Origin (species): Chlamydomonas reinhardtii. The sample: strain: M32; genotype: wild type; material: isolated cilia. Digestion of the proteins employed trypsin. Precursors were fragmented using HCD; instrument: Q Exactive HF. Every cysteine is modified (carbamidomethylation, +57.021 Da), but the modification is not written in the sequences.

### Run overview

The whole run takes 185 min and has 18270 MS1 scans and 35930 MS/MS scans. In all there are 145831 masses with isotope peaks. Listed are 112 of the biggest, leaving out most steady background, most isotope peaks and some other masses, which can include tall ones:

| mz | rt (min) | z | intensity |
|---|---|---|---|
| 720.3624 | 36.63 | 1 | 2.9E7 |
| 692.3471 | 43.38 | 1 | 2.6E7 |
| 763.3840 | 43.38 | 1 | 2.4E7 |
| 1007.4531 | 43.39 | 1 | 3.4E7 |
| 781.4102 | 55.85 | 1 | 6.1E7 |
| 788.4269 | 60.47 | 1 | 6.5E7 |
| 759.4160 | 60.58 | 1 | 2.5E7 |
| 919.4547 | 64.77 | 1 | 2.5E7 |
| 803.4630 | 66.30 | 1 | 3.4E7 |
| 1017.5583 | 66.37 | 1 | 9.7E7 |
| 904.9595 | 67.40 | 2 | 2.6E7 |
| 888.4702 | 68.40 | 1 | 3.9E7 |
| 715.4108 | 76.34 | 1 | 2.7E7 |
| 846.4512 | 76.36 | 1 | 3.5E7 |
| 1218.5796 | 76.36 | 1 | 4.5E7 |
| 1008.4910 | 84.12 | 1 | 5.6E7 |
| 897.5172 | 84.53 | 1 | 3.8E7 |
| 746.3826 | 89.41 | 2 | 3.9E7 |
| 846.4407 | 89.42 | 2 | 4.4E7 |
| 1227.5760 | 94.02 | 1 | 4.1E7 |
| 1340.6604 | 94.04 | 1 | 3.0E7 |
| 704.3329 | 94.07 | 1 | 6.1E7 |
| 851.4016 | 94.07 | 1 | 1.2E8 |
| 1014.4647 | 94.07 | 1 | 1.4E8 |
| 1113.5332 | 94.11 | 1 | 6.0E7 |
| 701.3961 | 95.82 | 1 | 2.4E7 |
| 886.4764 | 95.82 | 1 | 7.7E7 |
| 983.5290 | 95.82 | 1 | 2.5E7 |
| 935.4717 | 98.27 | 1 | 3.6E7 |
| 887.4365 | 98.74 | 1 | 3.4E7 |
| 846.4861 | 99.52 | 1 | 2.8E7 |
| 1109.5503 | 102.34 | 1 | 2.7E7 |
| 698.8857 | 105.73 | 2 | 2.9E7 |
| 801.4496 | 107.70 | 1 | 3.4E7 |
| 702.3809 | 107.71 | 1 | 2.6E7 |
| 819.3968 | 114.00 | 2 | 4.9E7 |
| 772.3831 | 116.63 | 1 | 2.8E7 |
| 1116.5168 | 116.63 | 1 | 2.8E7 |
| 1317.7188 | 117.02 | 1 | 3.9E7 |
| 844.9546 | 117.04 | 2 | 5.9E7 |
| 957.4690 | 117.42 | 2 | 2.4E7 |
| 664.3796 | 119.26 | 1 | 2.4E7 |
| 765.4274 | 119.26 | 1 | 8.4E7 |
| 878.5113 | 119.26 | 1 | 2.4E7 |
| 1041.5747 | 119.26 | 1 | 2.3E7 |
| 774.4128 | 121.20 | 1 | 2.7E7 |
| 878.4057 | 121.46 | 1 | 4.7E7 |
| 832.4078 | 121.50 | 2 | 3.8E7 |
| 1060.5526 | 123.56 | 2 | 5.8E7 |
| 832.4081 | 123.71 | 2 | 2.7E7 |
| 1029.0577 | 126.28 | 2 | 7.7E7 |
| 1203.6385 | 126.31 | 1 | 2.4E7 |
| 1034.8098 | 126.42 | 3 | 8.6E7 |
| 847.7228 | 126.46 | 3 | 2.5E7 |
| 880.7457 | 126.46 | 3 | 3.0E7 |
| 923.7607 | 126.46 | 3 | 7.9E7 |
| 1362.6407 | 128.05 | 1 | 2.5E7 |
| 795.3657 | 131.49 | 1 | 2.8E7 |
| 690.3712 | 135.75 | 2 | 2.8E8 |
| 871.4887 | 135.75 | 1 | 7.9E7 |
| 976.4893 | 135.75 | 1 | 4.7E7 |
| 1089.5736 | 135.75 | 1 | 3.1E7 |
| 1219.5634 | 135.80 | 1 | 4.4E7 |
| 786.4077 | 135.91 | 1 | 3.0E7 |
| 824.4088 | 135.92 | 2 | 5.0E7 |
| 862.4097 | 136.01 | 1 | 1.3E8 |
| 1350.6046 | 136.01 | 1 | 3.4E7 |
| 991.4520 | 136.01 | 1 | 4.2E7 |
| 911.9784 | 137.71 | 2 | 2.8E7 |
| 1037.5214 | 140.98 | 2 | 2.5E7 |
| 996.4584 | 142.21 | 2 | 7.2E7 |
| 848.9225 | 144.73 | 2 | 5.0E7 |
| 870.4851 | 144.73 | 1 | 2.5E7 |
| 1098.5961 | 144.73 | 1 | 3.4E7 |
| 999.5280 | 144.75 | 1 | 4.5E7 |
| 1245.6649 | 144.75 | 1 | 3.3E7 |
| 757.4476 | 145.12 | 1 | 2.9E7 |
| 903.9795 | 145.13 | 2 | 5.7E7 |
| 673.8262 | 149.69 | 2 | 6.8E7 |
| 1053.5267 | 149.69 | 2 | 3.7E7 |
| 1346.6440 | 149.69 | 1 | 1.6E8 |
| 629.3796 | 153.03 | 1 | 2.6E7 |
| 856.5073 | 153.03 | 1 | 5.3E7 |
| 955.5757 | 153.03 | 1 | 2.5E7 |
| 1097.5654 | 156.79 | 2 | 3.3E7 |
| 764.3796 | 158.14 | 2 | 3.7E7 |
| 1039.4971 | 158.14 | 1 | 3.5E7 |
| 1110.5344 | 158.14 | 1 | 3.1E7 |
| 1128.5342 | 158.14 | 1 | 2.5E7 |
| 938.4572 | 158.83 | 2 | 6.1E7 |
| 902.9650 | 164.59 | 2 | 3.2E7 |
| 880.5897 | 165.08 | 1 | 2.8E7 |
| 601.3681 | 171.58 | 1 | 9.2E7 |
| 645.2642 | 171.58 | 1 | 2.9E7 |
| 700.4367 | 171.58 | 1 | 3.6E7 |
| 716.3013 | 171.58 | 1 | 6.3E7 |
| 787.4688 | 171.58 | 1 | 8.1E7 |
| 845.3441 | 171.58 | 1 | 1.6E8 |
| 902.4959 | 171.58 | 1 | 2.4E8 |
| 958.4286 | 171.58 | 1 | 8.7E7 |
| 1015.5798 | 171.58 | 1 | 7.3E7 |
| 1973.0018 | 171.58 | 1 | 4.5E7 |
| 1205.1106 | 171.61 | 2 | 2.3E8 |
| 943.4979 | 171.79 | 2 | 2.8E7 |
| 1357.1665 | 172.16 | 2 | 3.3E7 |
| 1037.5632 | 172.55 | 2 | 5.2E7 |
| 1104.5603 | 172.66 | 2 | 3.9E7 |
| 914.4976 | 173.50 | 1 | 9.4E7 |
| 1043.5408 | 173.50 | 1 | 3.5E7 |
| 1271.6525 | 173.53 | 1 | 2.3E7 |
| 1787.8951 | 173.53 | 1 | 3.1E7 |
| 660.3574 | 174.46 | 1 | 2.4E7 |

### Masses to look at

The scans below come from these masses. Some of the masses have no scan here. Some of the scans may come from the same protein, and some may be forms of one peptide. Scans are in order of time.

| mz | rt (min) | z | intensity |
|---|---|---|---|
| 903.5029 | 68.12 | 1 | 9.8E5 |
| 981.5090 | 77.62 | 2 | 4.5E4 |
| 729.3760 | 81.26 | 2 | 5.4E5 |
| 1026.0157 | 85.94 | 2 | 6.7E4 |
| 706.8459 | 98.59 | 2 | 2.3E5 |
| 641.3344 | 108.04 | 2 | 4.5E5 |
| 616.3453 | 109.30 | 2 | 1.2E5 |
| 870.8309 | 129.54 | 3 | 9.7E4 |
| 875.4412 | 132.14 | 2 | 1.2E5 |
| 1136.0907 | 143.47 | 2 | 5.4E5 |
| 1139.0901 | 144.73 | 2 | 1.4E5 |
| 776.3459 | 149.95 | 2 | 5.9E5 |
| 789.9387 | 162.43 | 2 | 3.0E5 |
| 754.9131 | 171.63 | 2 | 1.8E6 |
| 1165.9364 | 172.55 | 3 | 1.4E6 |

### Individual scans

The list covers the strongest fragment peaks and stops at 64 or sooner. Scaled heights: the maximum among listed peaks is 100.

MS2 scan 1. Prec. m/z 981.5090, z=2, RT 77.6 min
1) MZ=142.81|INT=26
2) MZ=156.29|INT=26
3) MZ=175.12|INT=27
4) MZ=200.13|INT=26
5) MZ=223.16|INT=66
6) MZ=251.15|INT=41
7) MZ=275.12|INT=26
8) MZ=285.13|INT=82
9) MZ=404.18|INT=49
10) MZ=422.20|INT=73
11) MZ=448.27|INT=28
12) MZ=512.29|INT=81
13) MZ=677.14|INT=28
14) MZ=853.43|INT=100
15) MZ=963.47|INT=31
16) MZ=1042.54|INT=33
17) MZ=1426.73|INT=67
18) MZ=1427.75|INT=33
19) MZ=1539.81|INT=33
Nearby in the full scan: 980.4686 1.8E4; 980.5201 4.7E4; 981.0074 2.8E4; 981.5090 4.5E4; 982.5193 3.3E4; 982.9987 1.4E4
Assignment: FHHLGEVVASGSLDHTVR as its M+1 isotope
Certainty: 0.90
From: Flagellar WD repeat-containing protein Pf20 (PF20, P93107)
Fragment annotation: 285.13 (b2), 512.29 (y4), 422.20 (b3), 1426.73 (y14), 223.16 (int HL-CO), 404.18 (b3-H2O), 251.15 (int HL), 1539.81 (y15), 1042.54 (y10), 175.12 (y1), 275.12 (int HH)

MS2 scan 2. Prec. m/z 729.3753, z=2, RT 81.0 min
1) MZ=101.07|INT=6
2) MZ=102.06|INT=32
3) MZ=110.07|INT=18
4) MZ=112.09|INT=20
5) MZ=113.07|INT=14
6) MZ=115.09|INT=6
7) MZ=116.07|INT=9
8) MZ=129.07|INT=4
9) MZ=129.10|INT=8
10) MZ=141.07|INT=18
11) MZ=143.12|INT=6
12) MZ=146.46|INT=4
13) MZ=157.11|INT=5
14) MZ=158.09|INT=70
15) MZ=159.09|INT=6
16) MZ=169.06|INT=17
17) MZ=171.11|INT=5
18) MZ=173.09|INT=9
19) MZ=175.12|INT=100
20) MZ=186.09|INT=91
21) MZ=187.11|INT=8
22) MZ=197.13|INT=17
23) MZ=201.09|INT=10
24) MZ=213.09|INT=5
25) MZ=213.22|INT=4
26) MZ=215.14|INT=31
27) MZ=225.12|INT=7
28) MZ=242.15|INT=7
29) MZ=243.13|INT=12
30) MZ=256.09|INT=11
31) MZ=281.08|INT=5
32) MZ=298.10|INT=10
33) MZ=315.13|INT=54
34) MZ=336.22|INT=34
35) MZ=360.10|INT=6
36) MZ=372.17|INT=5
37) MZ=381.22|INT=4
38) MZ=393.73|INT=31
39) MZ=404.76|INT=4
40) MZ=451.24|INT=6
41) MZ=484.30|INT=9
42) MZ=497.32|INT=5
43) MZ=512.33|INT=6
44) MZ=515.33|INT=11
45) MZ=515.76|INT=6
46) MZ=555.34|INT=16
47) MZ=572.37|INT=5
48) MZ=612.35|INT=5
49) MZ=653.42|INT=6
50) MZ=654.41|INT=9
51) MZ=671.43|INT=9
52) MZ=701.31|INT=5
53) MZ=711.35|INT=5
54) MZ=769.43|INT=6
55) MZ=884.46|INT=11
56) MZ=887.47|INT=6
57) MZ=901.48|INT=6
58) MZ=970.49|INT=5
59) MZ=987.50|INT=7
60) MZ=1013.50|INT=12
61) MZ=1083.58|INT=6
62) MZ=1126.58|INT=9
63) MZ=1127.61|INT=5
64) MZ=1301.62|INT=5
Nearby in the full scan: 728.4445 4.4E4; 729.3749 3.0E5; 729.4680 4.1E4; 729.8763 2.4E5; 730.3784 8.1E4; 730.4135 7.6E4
Assignment: NAELEDDVAGLRR
Certainty: 0.99
From: Flagellar WD repeat-containing protein Pf20 (PF20, P93107)
Fragment annotation: 175.12 (y1), 186.09 (b2), 158.09 (a2), 315.13 (b3), 336.22 (y6++), 102.06 (imm. E), 393.73 (y7++), 215.14 (int EL-CO), 112.09 (imm. R-NH3), 169.06 (b2-NH3), 555.34 (y5-NH3), 1013.50 (y9-NH3), 243.13 (int EL), 884.46 (y8-NH3), 298.10 (b3-NH3), 201.09 (int AE), 173.09 (int AE-CO), 484.30 (y4-NH3), 671.43 (y6), 1126.58 (y10-NH3), 654.41 (y6-NH3), 242.15 (int AGL), 225.12 (int EL-H2O), 451.24 (y8++), 769.43 (y7-NH3), 143.12 (int VA-CO), 515.76 (y9++), 101.07 (int AG-CO), 901.48 (y8), 360.10 (int EDD), 157.11 (y1-H2O), 171.11 (int VA), 129.07 (int AG)

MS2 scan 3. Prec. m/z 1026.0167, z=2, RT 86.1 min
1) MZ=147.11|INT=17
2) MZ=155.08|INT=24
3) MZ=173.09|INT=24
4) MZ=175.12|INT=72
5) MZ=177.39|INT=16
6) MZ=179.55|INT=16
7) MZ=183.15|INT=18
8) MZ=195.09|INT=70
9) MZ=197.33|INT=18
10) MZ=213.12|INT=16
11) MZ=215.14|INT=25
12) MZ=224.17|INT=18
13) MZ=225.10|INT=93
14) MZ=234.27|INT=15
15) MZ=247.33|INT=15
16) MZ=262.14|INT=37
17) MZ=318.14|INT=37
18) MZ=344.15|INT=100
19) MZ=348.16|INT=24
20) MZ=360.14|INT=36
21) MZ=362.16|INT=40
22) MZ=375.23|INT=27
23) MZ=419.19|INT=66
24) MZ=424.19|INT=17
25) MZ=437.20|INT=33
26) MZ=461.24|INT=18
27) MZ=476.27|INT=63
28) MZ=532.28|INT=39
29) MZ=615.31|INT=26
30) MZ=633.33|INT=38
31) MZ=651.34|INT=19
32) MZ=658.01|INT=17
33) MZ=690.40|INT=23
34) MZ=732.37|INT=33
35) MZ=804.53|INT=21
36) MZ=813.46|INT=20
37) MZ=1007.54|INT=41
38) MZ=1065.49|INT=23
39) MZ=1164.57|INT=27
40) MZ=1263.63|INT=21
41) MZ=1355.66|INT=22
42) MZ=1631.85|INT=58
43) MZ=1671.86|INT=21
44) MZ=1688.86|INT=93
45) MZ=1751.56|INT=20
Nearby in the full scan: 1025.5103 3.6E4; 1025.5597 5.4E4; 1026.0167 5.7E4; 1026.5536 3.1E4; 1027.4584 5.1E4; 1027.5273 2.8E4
Assignment: SHHGPIASVVFGESPSGQTR as its M+1 isotope
Certainty: 0.90
From: Cilia- and flagella-associated protein 251 (CHLRE_03g185650v5, A0A2K3DY12)
Fragment annotation: 344.15 (b3-H2O), 225.10 (b2), 1688.86 (y17), 175.12 (y1), 1631.85 (y16), 362.16 (b3), 732.37 (y7), 1164.57 (y11), 1065.49 (y10), 1263.63 (y12), 461.24 (y4)

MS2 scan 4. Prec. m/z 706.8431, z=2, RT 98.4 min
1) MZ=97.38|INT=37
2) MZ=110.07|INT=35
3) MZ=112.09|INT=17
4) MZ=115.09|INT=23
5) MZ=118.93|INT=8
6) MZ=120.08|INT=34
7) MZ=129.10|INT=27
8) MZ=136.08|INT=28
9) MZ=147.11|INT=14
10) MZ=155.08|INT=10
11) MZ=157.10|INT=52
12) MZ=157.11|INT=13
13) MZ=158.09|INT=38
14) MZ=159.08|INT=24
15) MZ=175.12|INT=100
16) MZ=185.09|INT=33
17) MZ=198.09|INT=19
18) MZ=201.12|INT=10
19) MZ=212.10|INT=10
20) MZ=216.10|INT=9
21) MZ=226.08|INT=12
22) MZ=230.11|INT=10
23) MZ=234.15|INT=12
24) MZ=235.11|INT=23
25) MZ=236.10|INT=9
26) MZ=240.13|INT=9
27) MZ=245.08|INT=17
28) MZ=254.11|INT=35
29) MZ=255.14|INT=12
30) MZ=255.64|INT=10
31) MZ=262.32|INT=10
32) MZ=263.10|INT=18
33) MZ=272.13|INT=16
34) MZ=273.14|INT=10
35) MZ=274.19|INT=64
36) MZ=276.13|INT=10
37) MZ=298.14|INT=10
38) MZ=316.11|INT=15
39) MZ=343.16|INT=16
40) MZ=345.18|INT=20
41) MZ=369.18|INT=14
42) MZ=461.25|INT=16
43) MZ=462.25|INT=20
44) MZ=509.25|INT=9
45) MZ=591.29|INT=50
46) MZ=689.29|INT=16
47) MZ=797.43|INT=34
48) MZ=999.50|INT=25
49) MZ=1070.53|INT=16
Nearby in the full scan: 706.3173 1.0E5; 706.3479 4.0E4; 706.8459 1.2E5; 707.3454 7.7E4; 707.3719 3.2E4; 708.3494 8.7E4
Assignment: SPSAASDGAFLAYR
Certainty: 0.75
From: Cilia- and flagella-associated protein 251 (CHLRE_03g185650v5, A0A2K3DY12), if the peptide is right
Fragment annotation: 175.12 (y1), 157.10 (a2), 158.09 (y1-NH3), 254.11 (b3-H2O), 120.08 (imm. F), 797.43 (y7), 185.09 (b2), 136.08 (imm. Y), 999.50 (y9), 112.09 (imm. R-NH3), 1070.53 (y10), 272.13 (b3), 343.16 (b4), 157.11 (y1-H2O), 212.10 (int SAA-H2O), 230.11 (int SAA)

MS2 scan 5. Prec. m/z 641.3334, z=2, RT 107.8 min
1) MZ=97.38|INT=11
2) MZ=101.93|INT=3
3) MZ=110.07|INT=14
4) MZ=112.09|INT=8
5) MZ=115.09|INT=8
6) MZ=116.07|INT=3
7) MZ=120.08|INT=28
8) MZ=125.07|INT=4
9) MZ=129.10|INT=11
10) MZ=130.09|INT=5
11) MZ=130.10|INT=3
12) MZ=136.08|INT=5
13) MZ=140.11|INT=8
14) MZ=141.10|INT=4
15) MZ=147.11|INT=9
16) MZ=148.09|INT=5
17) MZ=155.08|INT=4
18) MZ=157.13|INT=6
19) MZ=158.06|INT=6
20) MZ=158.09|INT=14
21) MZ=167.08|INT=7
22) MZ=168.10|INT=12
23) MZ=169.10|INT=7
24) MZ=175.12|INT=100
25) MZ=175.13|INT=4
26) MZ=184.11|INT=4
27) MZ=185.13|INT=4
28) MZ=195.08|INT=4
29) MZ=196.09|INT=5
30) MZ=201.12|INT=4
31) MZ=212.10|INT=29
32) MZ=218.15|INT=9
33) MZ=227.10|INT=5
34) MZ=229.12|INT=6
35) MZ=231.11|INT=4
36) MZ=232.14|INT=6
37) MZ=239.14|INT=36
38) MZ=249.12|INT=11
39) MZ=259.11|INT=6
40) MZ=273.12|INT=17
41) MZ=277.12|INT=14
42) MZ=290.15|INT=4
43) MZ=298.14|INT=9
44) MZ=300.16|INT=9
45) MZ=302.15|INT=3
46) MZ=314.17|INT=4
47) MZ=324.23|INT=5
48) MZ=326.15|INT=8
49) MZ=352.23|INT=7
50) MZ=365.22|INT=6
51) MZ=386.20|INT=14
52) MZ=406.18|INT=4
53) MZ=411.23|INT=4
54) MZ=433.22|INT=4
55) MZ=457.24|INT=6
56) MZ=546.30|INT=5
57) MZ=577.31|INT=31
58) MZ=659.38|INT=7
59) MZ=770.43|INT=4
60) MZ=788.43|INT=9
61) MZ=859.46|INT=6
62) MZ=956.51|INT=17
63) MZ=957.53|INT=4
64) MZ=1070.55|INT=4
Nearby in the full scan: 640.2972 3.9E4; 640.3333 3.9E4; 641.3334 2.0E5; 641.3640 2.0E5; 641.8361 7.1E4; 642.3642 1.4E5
Assignment: PNNPAELISNGR
Certainty: 0.99
From: Cilia- and flagella-associated protein 251 (CHLRE_03g185650v5, A0A2K3DY12)
Fragment annotation: 175.12 (y1), 212.10 (b2), 956.51 (y9), 386.20 (y7-NH3++), 158.09 (y1-NH3), 298.14 (int PAE), 788.43 (y7), 112.09 (imm. R-NH3), 326.15 (b3), 659.38 (y6), 859.46 (y8), 232.14 (y2), 546.30 (y5), 1070.55 (y10), 195.08 (b2-NH3), 314.17 (int AEL), 184.11 (a2), 411.23 (int PAEL), 406.18 (b4-NH3)

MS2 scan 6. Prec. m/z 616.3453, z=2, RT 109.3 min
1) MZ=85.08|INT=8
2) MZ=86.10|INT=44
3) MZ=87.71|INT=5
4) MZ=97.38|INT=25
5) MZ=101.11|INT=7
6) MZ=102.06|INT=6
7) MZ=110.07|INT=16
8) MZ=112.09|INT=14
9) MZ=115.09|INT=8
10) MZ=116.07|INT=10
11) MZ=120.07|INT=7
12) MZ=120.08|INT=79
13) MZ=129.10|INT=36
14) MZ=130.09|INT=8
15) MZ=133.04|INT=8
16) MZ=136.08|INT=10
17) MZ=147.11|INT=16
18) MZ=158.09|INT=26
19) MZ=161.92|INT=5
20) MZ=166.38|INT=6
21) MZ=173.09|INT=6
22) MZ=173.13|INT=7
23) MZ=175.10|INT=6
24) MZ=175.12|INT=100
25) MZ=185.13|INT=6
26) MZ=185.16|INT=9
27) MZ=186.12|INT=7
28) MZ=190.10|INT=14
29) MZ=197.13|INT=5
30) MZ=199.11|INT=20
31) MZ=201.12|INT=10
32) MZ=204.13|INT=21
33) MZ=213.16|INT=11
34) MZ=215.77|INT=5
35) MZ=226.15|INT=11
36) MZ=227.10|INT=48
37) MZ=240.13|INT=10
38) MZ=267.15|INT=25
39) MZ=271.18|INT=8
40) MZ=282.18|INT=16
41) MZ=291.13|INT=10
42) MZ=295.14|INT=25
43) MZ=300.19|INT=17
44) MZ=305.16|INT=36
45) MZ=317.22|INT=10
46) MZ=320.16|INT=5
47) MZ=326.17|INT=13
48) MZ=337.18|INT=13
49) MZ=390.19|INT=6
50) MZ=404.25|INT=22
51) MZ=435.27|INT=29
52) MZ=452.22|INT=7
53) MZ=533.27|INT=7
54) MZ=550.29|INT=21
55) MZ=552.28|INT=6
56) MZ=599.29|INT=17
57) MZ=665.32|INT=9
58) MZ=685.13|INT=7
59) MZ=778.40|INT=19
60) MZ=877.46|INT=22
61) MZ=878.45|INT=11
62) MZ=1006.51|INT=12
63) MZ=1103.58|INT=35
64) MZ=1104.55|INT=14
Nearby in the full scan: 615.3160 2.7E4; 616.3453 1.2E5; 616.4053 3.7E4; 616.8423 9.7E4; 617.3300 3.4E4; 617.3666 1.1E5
Assignment: KPEVIDDFLR
Certainty: 0.99
From: Flagellar WD repeat-containing protein Pf20 (PF20, P93107)
Fragment annotation: 175.12 (y1), 120.08 (imm. F), 227.10 (int PE), 86.10 (imm. L/I), 1103.58 (y9), 435.27 (y3), 158.09 (y1-NH3), 877.46 (y7), 550.29 (y4), 199.11 (int PE-CO), 778.40 (y6), 112.09 (imm. R-NH3), 326.17 (int PEV), 337.18 (b3-H2O), 1006.51 (y8), 213.16 (int VI), 226.15 (b2), 665.32 (y5), 185.16 (int VI-CO), 271.18 (y2-NH3), 533.27 (y4-NH3), 101.11 (a1), 102.06 (imm. E), 552.28 (y9++), 390.19 (b7-H2O++)

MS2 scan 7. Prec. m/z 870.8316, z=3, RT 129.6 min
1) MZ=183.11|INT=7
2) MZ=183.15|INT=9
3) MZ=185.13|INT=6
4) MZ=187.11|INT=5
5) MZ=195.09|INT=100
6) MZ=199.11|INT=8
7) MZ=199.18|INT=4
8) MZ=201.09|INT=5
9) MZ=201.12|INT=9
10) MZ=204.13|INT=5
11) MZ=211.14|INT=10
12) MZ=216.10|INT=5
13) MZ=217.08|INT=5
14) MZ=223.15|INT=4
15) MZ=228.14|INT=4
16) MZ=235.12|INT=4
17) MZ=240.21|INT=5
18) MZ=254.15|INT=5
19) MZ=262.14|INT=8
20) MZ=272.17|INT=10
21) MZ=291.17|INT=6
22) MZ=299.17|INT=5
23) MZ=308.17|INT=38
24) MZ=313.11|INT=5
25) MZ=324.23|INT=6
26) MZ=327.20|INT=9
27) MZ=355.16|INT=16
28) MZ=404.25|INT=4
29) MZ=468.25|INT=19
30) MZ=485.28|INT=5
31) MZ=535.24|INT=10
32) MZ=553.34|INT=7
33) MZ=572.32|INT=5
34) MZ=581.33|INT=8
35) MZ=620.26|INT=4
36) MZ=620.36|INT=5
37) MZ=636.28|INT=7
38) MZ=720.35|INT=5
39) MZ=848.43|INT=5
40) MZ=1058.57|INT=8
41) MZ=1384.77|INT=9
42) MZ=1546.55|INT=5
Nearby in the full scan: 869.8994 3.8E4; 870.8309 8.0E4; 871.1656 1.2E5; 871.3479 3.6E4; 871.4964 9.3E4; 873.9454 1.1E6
Assignment: GHLLSVANLALHPTKPILVTASDDK
Certainty: 0.90
From: Flagellar WD repeat-containing protein Pf20 (PF20, P93107)
Fragment annotation: 195.09 (b2), 308.17 (b3), 211.14 (int PI), 535.24 (y5), 327.20 (int PTK), 1384.77 (y13), 201.12 (int LS), 183.15 (int PI-CO), 199.11 (int PT), 1058.57 (y10), 262.14 (y2), 636.28 (y6), 183.11 (int LS-H2O), 185.13 (int LA), 324.23 (int PIL), 187.11 (int SV), 299.17 (int ANL), 848.43 (y8), 228.14 (int NL), 235.12 (int HP)

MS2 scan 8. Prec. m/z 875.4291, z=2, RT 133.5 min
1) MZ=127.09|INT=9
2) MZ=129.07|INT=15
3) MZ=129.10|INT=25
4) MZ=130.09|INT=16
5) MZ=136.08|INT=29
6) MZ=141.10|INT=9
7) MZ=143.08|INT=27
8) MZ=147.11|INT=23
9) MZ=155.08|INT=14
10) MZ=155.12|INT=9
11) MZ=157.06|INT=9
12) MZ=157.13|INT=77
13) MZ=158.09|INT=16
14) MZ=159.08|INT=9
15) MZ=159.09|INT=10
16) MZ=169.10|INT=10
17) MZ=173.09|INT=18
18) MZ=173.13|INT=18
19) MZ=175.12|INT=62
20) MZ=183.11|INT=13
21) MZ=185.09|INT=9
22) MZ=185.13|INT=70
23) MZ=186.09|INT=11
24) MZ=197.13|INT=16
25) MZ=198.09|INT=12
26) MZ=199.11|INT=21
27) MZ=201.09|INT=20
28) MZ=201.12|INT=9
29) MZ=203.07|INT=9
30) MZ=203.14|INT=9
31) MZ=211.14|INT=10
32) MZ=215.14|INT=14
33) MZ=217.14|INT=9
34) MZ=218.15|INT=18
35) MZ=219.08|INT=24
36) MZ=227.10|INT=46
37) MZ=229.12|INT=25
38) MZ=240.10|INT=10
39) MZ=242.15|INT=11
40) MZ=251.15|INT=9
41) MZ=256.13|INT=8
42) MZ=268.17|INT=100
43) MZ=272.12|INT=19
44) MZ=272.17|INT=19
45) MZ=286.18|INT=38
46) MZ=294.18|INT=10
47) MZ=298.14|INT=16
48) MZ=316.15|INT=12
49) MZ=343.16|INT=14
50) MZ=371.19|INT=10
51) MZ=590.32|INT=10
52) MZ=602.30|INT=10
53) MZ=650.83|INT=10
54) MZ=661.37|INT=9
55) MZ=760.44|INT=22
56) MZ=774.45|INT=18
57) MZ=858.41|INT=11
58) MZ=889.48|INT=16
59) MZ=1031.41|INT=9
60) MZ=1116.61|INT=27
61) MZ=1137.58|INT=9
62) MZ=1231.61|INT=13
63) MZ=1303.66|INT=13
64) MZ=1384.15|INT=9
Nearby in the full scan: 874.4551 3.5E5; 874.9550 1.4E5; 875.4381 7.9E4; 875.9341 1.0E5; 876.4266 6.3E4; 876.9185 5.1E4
Assignment: LDSMADGGLDLAAGLSSR as its M+1 isotope
Certainty: 0.99
From: Nephrocystin 3-like N-terminal domain-containing protein (CHLRE_12g512750v5, A0A2K3D2H6)
Fragment annotation: 175.12 (y1), 1116.61 (y12), 229.12 (b2), 774.45 (y8), 158.09 (y1-NH3), 298.14 (b3-H2O), 889.48 (y9), 316.15 (b3), 661.37 (y7), 201.12 (a2)

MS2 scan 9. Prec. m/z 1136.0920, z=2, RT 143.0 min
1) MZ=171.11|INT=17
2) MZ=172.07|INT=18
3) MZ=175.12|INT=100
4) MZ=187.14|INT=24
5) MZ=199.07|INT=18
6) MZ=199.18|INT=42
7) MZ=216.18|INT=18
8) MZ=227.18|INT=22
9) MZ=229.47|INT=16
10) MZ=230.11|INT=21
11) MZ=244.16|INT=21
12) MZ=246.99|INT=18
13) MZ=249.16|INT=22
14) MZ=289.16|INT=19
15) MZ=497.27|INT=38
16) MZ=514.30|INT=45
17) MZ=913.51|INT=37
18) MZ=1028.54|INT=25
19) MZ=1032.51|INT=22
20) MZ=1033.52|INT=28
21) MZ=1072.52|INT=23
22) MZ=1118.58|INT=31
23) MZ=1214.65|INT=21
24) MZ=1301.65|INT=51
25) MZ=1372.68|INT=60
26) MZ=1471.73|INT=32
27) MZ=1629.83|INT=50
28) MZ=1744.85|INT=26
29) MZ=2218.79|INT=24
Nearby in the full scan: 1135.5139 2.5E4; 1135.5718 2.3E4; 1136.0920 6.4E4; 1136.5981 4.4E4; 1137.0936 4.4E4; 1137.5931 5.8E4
Assignment: LLTAGADGTVASWDINTAPLER
Certainty: 0.90
From: Cilia- and flagella-associated protein 251 (CHLRE_03g185650v5, A0A2K3DY12)
Fragment annotation: 175.12 (y1), 1372.68 (y12), 1301.65 (y11), 1629.83 (y15), 514.30 (y4), 199.18 (a2), 497.27 (y4-NH3), 913.51 (y8), 1471.73 (b15), 1744.85 (y16), 1028.54 (y9), 227.18 (b2), 230.11 (int TAG), 171.11 (int VA)

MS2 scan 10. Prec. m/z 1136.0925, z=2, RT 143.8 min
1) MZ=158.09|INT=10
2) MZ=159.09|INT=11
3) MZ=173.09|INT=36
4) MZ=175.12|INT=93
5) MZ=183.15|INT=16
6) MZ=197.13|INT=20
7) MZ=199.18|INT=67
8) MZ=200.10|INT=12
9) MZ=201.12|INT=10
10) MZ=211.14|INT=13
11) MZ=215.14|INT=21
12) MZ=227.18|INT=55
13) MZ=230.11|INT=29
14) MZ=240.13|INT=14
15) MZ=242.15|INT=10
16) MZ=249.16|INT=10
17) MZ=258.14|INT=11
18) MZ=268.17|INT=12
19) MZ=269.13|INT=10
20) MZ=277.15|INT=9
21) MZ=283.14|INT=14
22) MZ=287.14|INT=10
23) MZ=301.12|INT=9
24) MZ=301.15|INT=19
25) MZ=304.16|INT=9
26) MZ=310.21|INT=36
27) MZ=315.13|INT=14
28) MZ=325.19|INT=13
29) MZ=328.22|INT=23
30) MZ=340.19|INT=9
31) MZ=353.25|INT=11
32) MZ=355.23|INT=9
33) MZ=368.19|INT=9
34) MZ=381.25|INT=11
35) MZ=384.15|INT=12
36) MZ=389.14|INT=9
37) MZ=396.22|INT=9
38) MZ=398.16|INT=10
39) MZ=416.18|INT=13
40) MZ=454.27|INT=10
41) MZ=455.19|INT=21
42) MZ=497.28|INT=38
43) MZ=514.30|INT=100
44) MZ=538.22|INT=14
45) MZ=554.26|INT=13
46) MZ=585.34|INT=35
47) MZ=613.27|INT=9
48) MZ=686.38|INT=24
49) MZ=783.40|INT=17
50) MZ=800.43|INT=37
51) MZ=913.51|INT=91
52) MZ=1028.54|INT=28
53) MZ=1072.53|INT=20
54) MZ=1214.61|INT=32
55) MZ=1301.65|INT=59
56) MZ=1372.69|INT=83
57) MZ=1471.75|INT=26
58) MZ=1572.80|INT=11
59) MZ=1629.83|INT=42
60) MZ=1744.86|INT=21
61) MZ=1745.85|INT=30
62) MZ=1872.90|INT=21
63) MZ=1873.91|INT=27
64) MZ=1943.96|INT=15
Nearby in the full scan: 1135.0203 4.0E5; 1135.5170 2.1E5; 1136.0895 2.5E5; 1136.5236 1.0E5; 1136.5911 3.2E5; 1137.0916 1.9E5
The same precursor as scan 9. Shared peaks include that scan's y1, y4, y8, y9, y11, y12, y15 and y16.
Assignment: LLTAGADGTVASWDINTAPLER
Certainty: 0.99
From: Cilia- and flagella-associated protein 251 (CHLRE_03g185650v5, A0A2K3DY12)
Fragment annotation: 514.30 (y4), 175.12 (y1), 913.51 (y8), 1372.69 (y12), 199.18 (a2), 1301.65 (y11), 227.18 (b2), 1629.83 (y15), 497.28 (y4-NH3), 800.43 (b9), 173.09 (int TA), 310.21 (b3-H2O), 585.34 (y5), 1214.61 (y10), 230.11 (int TAG), 1028.54 (y9), 1873.91 (y18 isotope), 1471.75 (b15), 686.38 (y6), 328.22 (b3), 1744.86 (y16), 215.14 (int LT), 1872.90 (y18), 197.13 (int LT-H2O), 301.15 (int TAGA), 783.40 (y7-NH3), 183.15 (int PL-CO), 1943.96 (y19), 315.13 (int AGAD), 240.13 (int GTV-H2O), 211.14 (int PL), 200.10 (int AGA), 258.14 (int GTV), 381.25 (b4-H2O), 1572.80 (y14), 159.09 (imm. W), 158.09 (y1-NH3), 201.12 (int TV), 287.14 (y2-NH3), 389.14 (int SWD), 304.16 (y2), 340.19 (int PLE)

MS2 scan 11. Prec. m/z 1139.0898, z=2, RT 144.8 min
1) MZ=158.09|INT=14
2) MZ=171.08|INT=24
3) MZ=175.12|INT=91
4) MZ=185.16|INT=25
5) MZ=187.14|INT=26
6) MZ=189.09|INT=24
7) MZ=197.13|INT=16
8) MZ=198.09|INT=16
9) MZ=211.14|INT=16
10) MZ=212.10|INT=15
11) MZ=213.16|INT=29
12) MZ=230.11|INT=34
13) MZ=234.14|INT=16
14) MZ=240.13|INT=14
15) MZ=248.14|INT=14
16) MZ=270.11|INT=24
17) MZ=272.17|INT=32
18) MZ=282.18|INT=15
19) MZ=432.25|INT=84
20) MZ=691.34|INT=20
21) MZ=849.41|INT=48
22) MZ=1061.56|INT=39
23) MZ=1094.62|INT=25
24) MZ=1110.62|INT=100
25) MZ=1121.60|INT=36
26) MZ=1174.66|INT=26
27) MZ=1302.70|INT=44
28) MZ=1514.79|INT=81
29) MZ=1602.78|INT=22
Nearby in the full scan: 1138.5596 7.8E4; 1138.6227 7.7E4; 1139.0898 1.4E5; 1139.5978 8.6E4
Assignment: VLSTQFSPDGALLVSASGDGSLR
Certainty: 0.90
From: Nephrocystin 3-like N-terminal domain-containing protein (CHLRE_12g512750v5, A0A2K3D2H6)
Fragment annotation: 175.12 (y1), 432.25 (y4), 1514.79 (y16), 849.41 (y9), 1302.70 (y14), 1061.56 (y11), 230.11 (int TQ), 213.16 (b2), 1174.66 (y12), 185.16 (a2), 270.11 (int PDG), 171.08 (int ST-H2O), 189.09 (int ST), 691.34 (y7), 212.10 (int TQ-H2O), 282.18 (b3-H2O), 158.09 (y1-NH3)

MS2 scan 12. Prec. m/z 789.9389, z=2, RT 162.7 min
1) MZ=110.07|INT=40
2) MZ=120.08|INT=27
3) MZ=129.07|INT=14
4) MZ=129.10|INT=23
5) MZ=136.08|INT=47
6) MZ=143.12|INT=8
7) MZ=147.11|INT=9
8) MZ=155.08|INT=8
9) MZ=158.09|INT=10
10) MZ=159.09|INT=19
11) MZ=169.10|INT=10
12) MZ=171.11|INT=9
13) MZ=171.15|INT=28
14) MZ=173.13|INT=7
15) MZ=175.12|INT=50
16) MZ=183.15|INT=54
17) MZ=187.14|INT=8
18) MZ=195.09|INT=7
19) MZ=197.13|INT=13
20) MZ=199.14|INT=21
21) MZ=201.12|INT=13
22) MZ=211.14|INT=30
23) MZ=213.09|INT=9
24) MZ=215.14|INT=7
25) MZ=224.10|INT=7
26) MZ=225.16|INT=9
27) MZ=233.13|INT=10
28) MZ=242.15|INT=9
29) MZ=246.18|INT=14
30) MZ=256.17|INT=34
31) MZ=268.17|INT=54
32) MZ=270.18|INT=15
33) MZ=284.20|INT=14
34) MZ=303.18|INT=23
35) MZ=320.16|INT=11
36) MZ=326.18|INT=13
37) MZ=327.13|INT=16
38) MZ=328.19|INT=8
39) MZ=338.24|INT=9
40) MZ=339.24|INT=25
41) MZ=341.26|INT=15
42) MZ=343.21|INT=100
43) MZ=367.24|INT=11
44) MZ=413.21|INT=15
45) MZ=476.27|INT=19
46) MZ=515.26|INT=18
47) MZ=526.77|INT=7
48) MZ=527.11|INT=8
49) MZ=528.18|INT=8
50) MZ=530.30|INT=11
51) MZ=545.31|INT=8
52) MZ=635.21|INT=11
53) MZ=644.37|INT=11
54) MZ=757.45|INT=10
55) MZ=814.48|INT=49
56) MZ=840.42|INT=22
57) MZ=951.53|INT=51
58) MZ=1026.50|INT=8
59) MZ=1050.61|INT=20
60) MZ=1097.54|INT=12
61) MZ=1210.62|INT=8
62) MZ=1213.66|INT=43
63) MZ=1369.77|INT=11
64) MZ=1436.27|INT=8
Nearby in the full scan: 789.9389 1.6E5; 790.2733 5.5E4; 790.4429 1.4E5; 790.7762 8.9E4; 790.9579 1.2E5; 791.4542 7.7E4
Assignment: VVGLIAWPLDGDPAR
Certainty: 0.99
From: Cilia- and flagella-associated protein 251 (CHLRE_03g185650v5, A0A2K3DY12)
Fragment annotation: 343.21 (y3), 175.12 (y1), 256.17 (b3), 171.15 (a2), 840.42 (y8), 199.14 (b2), 159.09 (imm. W), 515.26 (y5), 270.18 (int VGL), 284.20 (int GLI), 326.18 (y3-NH3), 1097.54 (y10), 158.09 (y1-NH3), 1210.62 (y11), 1026.50 (y9)

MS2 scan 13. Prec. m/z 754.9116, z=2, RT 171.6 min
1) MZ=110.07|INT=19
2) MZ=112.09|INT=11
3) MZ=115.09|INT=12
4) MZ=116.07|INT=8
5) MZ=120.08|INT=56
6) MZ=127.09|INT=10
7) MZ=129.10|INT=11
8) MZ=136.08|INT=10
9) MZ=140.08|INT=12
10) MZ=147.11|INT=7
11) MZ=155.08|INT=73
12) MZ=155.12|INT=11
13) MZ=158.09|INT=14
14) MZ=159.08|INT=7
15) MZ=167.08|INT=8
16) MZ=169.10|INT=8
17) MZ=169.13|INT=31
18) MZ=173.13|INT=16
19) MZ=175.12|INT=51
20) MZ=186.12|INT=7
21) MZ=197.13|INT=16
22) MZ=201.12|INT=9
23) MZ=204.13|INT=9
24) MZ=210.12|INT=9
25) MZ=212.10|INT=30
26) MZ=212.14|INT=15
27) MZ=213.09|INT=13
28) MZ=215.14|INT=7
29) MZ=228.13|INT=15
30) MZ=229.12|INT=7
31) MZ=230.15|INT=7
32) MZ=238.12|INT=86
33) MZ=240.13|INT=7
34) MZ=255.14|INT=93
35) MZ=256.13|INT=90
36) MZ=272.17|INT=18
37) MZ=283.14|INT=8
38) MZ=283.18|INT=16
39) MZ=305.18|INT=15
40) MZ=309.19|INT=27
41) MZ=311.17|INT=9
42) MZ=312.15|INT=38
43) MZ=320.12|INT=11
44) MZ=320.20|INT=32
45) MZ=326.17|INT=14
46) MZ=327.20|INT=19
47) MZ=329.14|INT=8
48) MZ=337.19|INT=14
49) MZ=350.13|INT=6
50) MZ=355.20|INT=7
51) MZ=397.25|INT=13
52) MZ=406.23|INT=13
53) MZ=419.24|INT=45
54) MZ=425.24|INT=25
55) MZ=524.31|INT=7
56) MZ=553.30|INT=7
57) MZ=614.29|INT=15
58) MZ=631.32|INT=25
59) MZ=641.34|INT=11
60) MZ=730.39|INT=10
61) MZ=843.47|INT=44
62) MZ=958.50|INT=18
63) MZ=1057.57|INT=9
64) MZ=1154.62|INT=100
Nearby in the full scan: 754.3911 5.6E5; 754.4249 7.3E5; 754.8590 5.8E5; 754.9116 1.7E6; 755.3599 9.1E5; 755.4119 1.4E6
Assignment: PGTVPVDLVPDLMR
Certainty: 0.99
From: Cilia- and flagella-associated protein 251 (CHLRE_03g185650v5, A0A2K3DY12)
Fragment annotation: 1154.62 (y10), 256.13 (b3), 238.12 (b3-H2O), 155.08 (b2), 175.12 (y1), 419.24 (y3), 843.47 (y7), 312.15 (int PVD), 169.13 (int VP-CO), 425.24 (int PVDL), 631.32 (y5), 327.20 (a4), 958.50 (y8), 173.13 (int TV-CO), 197.13 (int VP), 614.29 (y5-NH3), 228.13 (a3), 158.09 (y1-NH3), 326.17 (int PDL), 337.19 (b4-H2O), 213.09 (int PD), 397.25 (int TVPV), 112.09 (imm. R-NH3), 730.39 (y6), 127.09 (a2), 201.12 (int TV), 1057.57 (y9), 355.20 (b4), 524.31 (int PVDLV), 229.12 (int DL), 159.08 (int GT)

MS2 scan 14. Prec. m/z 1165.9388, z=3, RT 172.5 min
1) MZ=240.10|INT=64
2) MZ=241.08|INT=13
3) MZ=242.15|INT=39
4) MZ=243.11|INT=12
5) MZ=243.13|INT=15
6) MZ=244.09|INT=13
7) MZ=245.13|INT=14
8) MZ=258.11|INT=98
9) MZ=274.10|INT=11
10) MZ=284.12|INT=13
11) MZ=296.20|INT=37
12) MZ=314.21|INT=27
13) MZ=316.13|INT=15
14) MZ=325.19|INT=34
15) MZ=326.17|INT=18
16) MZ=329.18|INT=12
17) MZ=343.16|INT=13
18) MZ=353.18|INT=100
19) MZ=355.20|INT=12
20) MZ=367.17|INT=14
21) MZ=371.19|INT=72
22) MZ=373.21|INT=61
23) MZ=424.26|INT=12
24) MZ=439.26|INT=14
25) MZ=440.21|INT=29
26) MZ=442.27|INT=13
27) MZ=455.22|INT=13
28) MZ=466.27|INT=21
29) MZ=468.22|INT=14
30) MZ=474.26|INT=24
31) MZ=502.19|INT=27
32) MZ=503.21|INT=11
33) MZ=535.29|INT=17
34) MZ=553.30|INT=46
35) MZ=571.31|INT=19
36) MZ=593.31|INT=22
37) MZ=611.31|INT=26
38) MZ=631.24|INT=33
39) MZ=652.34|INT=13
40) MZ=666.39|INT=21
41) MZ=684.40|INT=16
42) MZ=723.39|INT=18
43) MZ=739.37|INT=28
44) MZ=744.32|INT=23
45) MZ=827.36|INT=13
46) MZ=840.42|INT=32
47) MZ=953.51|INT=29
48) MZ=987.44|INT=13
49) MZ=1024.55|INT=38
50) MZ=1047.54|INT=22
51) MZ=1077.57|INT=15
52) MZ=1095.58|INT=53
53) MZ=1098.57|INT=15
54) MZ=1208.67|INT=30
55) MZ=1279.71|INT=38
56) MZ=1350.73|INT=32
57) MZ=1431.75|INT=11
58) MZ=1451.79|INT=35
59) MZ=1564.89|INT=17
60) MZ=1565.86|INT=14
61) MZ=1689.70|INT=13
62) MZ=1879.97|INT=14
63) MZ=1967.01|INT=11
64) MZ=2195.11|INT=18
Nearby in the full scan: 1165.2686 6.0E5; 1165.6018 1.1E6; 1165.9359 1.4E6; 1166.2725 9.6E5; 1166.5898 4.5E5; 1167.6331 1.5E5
Assignment: EQLLSLLQSTGEPMSGEELTAALAALTGAHTPEK as its M+2 isotope
Certainty: 0.95
From: Cilia- and flagella-associated protein 251 (CHLRE_03g185650v5, A0A2K3DY12)
Fragment annotation: 353.18 (b3-H2O), 258.11 (b2), 371.19 (b3), 240.10 (b2-H2O), 373.21 (y3), 1095.58 (y11), 553.30 (b5-H2O), 242.15 (int QL), 1024.55 (y10), 1279.71 (y13), 296.20 (int LLS-H2O), 1451.79 (y15), 631.24 (int PMSGEE), 1350.73 (y14), 840.42 (y8), 1208.67 (y12), 953.51 (y9), 739.37 (y7), 314.21 (int LLS), 611.31 (y5), 474.26 (y4), 593.31 (y5-H2O), 466.27 (b4-H2O), 666.39 (b6-H2O), 571.31 (b5), 2195.11 (y22), 1564.89 (y16), 684.40 (b6), 1077.57 (y11-H2O), 243.13 (int EL), 316.13 (int PMS), 367.17 (int TGAH), 1879.97 (y19), 442.27 (int QLLS), 241.08 (b2-NH3), 284.12 (int GEP), 329.18 (int LQS), 355.20 (y3-H2O), 274.10 (int SGE), 1967.01 (y20)

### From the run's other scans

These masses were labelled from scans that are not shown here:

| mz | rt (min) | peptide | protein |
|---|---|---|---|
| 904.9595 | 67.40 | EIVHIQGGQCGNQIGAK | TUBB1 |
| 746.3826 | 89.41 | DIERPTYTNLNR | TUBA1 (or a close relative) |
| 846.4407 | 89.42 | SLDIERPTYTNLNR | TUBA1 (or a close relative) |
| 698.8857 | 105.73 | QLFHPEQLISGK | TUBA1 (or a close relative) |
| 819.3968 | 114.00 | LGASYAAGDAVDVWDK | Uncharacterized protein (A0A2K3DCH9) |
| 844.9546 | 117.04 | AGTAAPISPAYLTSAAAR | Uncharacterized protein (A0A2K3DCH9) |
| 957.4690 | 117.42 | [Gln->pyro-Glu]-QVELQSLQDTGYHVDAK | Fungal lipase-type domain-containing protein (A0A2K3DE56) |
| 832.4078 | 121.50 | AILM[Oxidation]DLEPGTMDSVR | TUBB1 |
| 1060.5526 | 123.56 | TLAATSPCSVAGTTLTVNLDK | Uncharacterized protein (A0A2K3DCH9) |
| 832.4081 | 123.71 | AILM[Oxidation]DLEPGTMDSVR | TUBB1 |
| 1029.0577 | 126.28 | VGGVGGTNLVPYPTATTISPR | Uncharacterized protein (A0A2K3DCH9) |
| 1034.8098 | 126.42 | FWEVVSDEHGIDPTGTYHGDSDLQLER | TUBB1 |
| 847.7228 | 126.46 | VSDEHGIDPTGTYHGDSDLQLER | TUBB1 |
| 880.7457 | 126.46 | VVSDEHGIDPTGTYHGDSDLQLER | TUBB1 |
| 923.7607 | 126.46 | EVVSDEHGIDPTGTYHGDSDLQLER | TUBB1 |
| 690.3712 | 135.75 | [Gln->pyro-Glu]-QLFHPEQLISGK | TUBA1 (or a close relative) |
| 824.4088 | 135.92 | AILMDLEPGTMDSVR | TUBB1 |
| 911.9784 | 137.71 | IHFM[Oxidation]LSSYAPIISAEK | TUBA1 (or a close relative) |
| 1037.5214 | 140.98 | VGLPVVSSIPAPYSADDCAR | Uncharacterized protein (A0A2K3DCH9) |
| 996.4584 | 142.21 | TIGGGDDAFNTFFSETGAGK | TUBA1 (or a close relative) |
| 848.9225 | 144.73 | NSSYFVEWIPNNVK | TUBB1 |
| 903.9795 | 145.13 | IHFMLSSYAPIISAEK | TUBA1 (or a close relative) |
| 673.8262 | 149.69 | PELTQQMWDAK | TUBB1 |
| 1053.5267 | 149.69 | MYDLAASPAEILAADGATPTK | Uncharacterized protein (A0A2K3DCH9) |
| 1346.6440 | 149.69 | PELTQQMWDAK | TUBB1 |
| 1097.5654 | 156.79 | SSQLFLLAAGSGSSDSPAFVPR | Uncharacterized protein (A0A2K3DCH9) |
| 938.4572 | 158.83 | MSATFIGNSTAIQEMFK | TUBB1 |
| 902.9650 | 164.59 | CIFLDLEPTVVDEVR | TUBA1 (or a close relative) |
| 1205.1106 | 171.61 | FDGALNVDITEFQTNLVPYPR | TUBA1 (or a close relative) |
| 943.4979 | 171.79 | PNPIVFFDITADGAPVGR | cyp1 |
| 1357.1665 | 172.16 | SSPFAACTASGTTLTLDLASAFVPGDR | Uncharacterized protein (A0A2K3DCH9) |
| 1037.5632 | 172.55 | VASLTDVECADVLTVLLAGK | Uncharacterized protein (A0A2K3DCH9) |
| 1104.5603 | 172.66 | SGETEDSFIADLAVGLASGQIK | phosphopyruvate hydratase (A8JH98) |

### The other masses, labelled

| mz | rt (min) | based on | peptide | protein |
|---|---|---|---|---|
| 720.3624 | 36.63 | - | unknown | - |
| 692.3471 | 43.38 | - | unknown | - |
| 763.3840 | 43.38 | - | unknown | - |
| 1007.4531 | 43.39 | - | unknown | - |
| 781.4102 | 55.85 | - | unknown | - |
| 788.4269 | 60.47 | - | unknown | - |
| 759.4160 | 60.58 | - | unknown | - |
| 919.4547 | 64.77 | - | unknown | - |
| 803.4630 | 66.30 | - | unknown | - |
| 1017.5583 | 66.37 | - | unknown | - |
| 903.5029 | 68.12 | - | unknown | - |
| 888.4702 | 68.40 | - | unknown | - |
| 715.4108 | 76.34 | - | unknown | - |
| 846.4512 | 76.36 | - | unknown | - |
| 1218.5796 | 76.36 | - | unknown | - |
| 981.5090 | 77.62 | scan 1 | FHHLGEVVASGSLDHTVR as its M+1 isotope | PF20 |
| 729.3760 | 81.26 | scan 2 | NAELEDDVAGLRR | PF20 |
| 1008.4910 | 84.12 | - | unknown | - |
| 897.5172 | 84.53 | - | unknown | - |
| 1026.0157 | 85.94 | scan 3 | SHHGPIASVVFGESPSGQTR as its M+1 isotope | Cilia- and flagella-associated protein 251 (A0A2K3DY12) |
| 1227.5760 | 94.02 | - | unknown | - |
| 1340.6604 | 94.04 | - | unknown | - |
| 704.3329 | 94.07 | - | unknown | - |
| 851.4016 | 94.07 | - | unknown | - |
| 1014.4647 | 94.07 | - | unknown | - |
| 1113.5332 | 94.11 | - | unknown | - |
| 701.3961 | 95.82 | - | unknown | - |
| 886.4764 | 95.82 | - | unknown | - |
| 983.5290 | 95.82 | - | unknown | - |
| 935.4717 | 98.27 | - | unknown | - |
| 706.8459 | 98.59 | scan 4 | SPSAASDGAFLAYR (uncertain) | Cilia- and flagella-associated protein 251 (A0A2K3DY12), if the peptide is right |
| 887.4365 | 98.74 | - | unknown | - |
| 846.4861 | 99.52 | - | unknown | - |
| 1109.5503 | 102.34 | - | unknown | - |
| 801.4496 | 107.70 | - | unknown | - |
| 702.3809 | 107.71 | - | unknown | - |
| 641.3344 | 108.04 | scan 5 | PNNPAELISNGR | Cilia- and flagella-associated protein 251 (A0A2K3DY12) |
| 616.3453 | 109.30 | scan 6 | KPEVIDDFLR | PF20 |
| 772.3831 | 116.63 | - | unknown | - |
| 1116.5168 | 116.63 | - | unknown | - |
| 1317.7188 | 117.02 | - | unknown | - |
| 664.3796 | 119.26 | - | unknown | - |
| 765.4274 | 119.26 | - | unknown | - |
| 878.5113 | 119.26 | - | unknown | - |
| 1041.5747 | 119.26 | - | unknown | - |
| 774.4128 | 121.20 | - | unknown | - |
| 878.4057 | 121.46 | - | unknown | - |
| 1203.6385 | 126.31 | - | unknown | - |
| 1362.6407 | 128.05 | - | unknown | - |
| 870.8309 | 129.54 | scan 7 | GHLLSVANLALHPTKPILVTASDDK | PF20 |
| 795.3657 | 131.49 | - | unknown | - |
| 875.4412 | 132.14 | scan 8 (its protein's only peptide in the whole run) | LDSMADGGLDLAAGLSSR as its M+1 isotope | Nephrocystin 3-like N-terminal domain-containing protein (A0A2K3D2H6) (rests on one peptide) |
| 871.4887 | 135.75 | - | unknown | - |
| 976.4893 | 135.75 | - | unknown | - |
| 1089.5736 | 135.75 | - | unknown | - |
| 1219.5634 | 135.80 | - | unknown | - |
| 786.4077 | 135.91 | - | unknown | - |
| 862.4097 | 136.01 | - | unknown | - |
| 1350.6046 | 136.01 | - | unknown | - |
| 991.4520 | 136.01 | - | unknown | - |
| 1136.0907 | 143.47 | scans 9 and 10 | LLTAGADGTVASWDINTAPLER | Cilia- and flagella-associated protein 251 (A0A2K3DY12) |
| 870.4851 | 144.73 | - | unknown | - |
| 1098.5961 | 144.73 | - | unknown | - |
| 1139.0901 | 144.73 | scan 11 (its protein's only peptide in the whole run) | VLSTQFSPDGALLVSASGDGSLR | Nephrocystin 3-like N-terminal domain-containing protein (A0A2K3D2H6) (rests on one peptide) |
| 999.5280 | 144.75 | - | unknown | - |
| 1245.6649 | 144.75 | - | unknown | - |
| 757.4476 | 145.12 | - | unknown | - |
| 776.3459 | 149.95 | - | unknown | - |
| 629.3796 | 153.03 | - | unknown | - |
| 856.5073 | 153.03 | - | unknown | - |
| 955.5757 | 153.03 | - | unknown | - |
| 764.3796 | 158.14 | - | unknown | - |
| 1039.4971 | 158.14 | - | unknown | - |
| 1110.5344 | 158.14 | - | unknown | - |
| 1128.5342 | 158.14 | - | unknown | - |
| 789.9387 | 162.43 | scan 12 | VVGLIAWPLDGDPAR | Cilia- and flagella-associated protein 251 (A0A2K3DY12) |
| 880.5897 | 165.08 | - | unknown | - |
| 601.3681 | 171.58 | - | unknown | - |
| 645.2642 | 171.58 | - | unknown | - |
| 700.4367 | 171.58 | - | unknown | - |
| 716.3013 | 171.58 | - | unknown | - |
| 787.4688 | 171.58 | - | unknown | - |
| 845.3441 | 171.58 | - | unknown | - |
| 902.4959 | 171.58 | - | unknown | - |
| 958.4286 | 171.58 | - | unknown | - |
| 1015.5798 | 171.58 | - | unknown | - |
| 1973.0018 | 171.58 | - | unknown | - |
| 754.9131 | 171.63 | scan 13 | PGTVPVDLVPDLMR | Cilia- and flagella-associated protein 251 (A0A2K3DY12) |
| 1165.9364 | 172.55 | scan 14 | EQLLSLLQSTGEPMSGEELTAALAALTGAHTPEK as its M+2 isotope | Cilia- and flagella-associated protein 251 (A0A2K3DY12) |
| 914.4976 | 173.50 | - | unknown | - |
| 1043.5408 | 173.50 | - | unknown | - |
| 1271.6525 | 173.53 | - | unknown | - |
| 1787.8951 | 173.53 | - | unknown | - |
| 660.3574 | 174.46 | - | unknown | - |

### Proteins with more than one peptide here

- Scans 1, 2, 6 and 7: 4 peptides of Flagellar WD repeat-containing protein Pf20 (PF20, P93107). These scans cover residues 71-80, 121-133, 324-348 and 418-435 of its 606 residues.
- Scans 3, 5, 9, 10, 12, 13 and 14: 6 peptides of Cilia- and flagella-associated protein 251 (CHLRE_03g185650v5, A0A2K3DY12). These scans cover residues 178-189, 511-530, 648-662, 685-706, 756-769 and 844-877 of its 906 residues. Scan 4 may belong here too.
- Scans 8 and 11: 2 peptides of Nephrocystin 3-like N-terminal domain-containing protein (CHLRE_12g512750v5, A0A2K3D2H6). These scans cover residues 291-308 and 1553-1575 of its 2079 residues.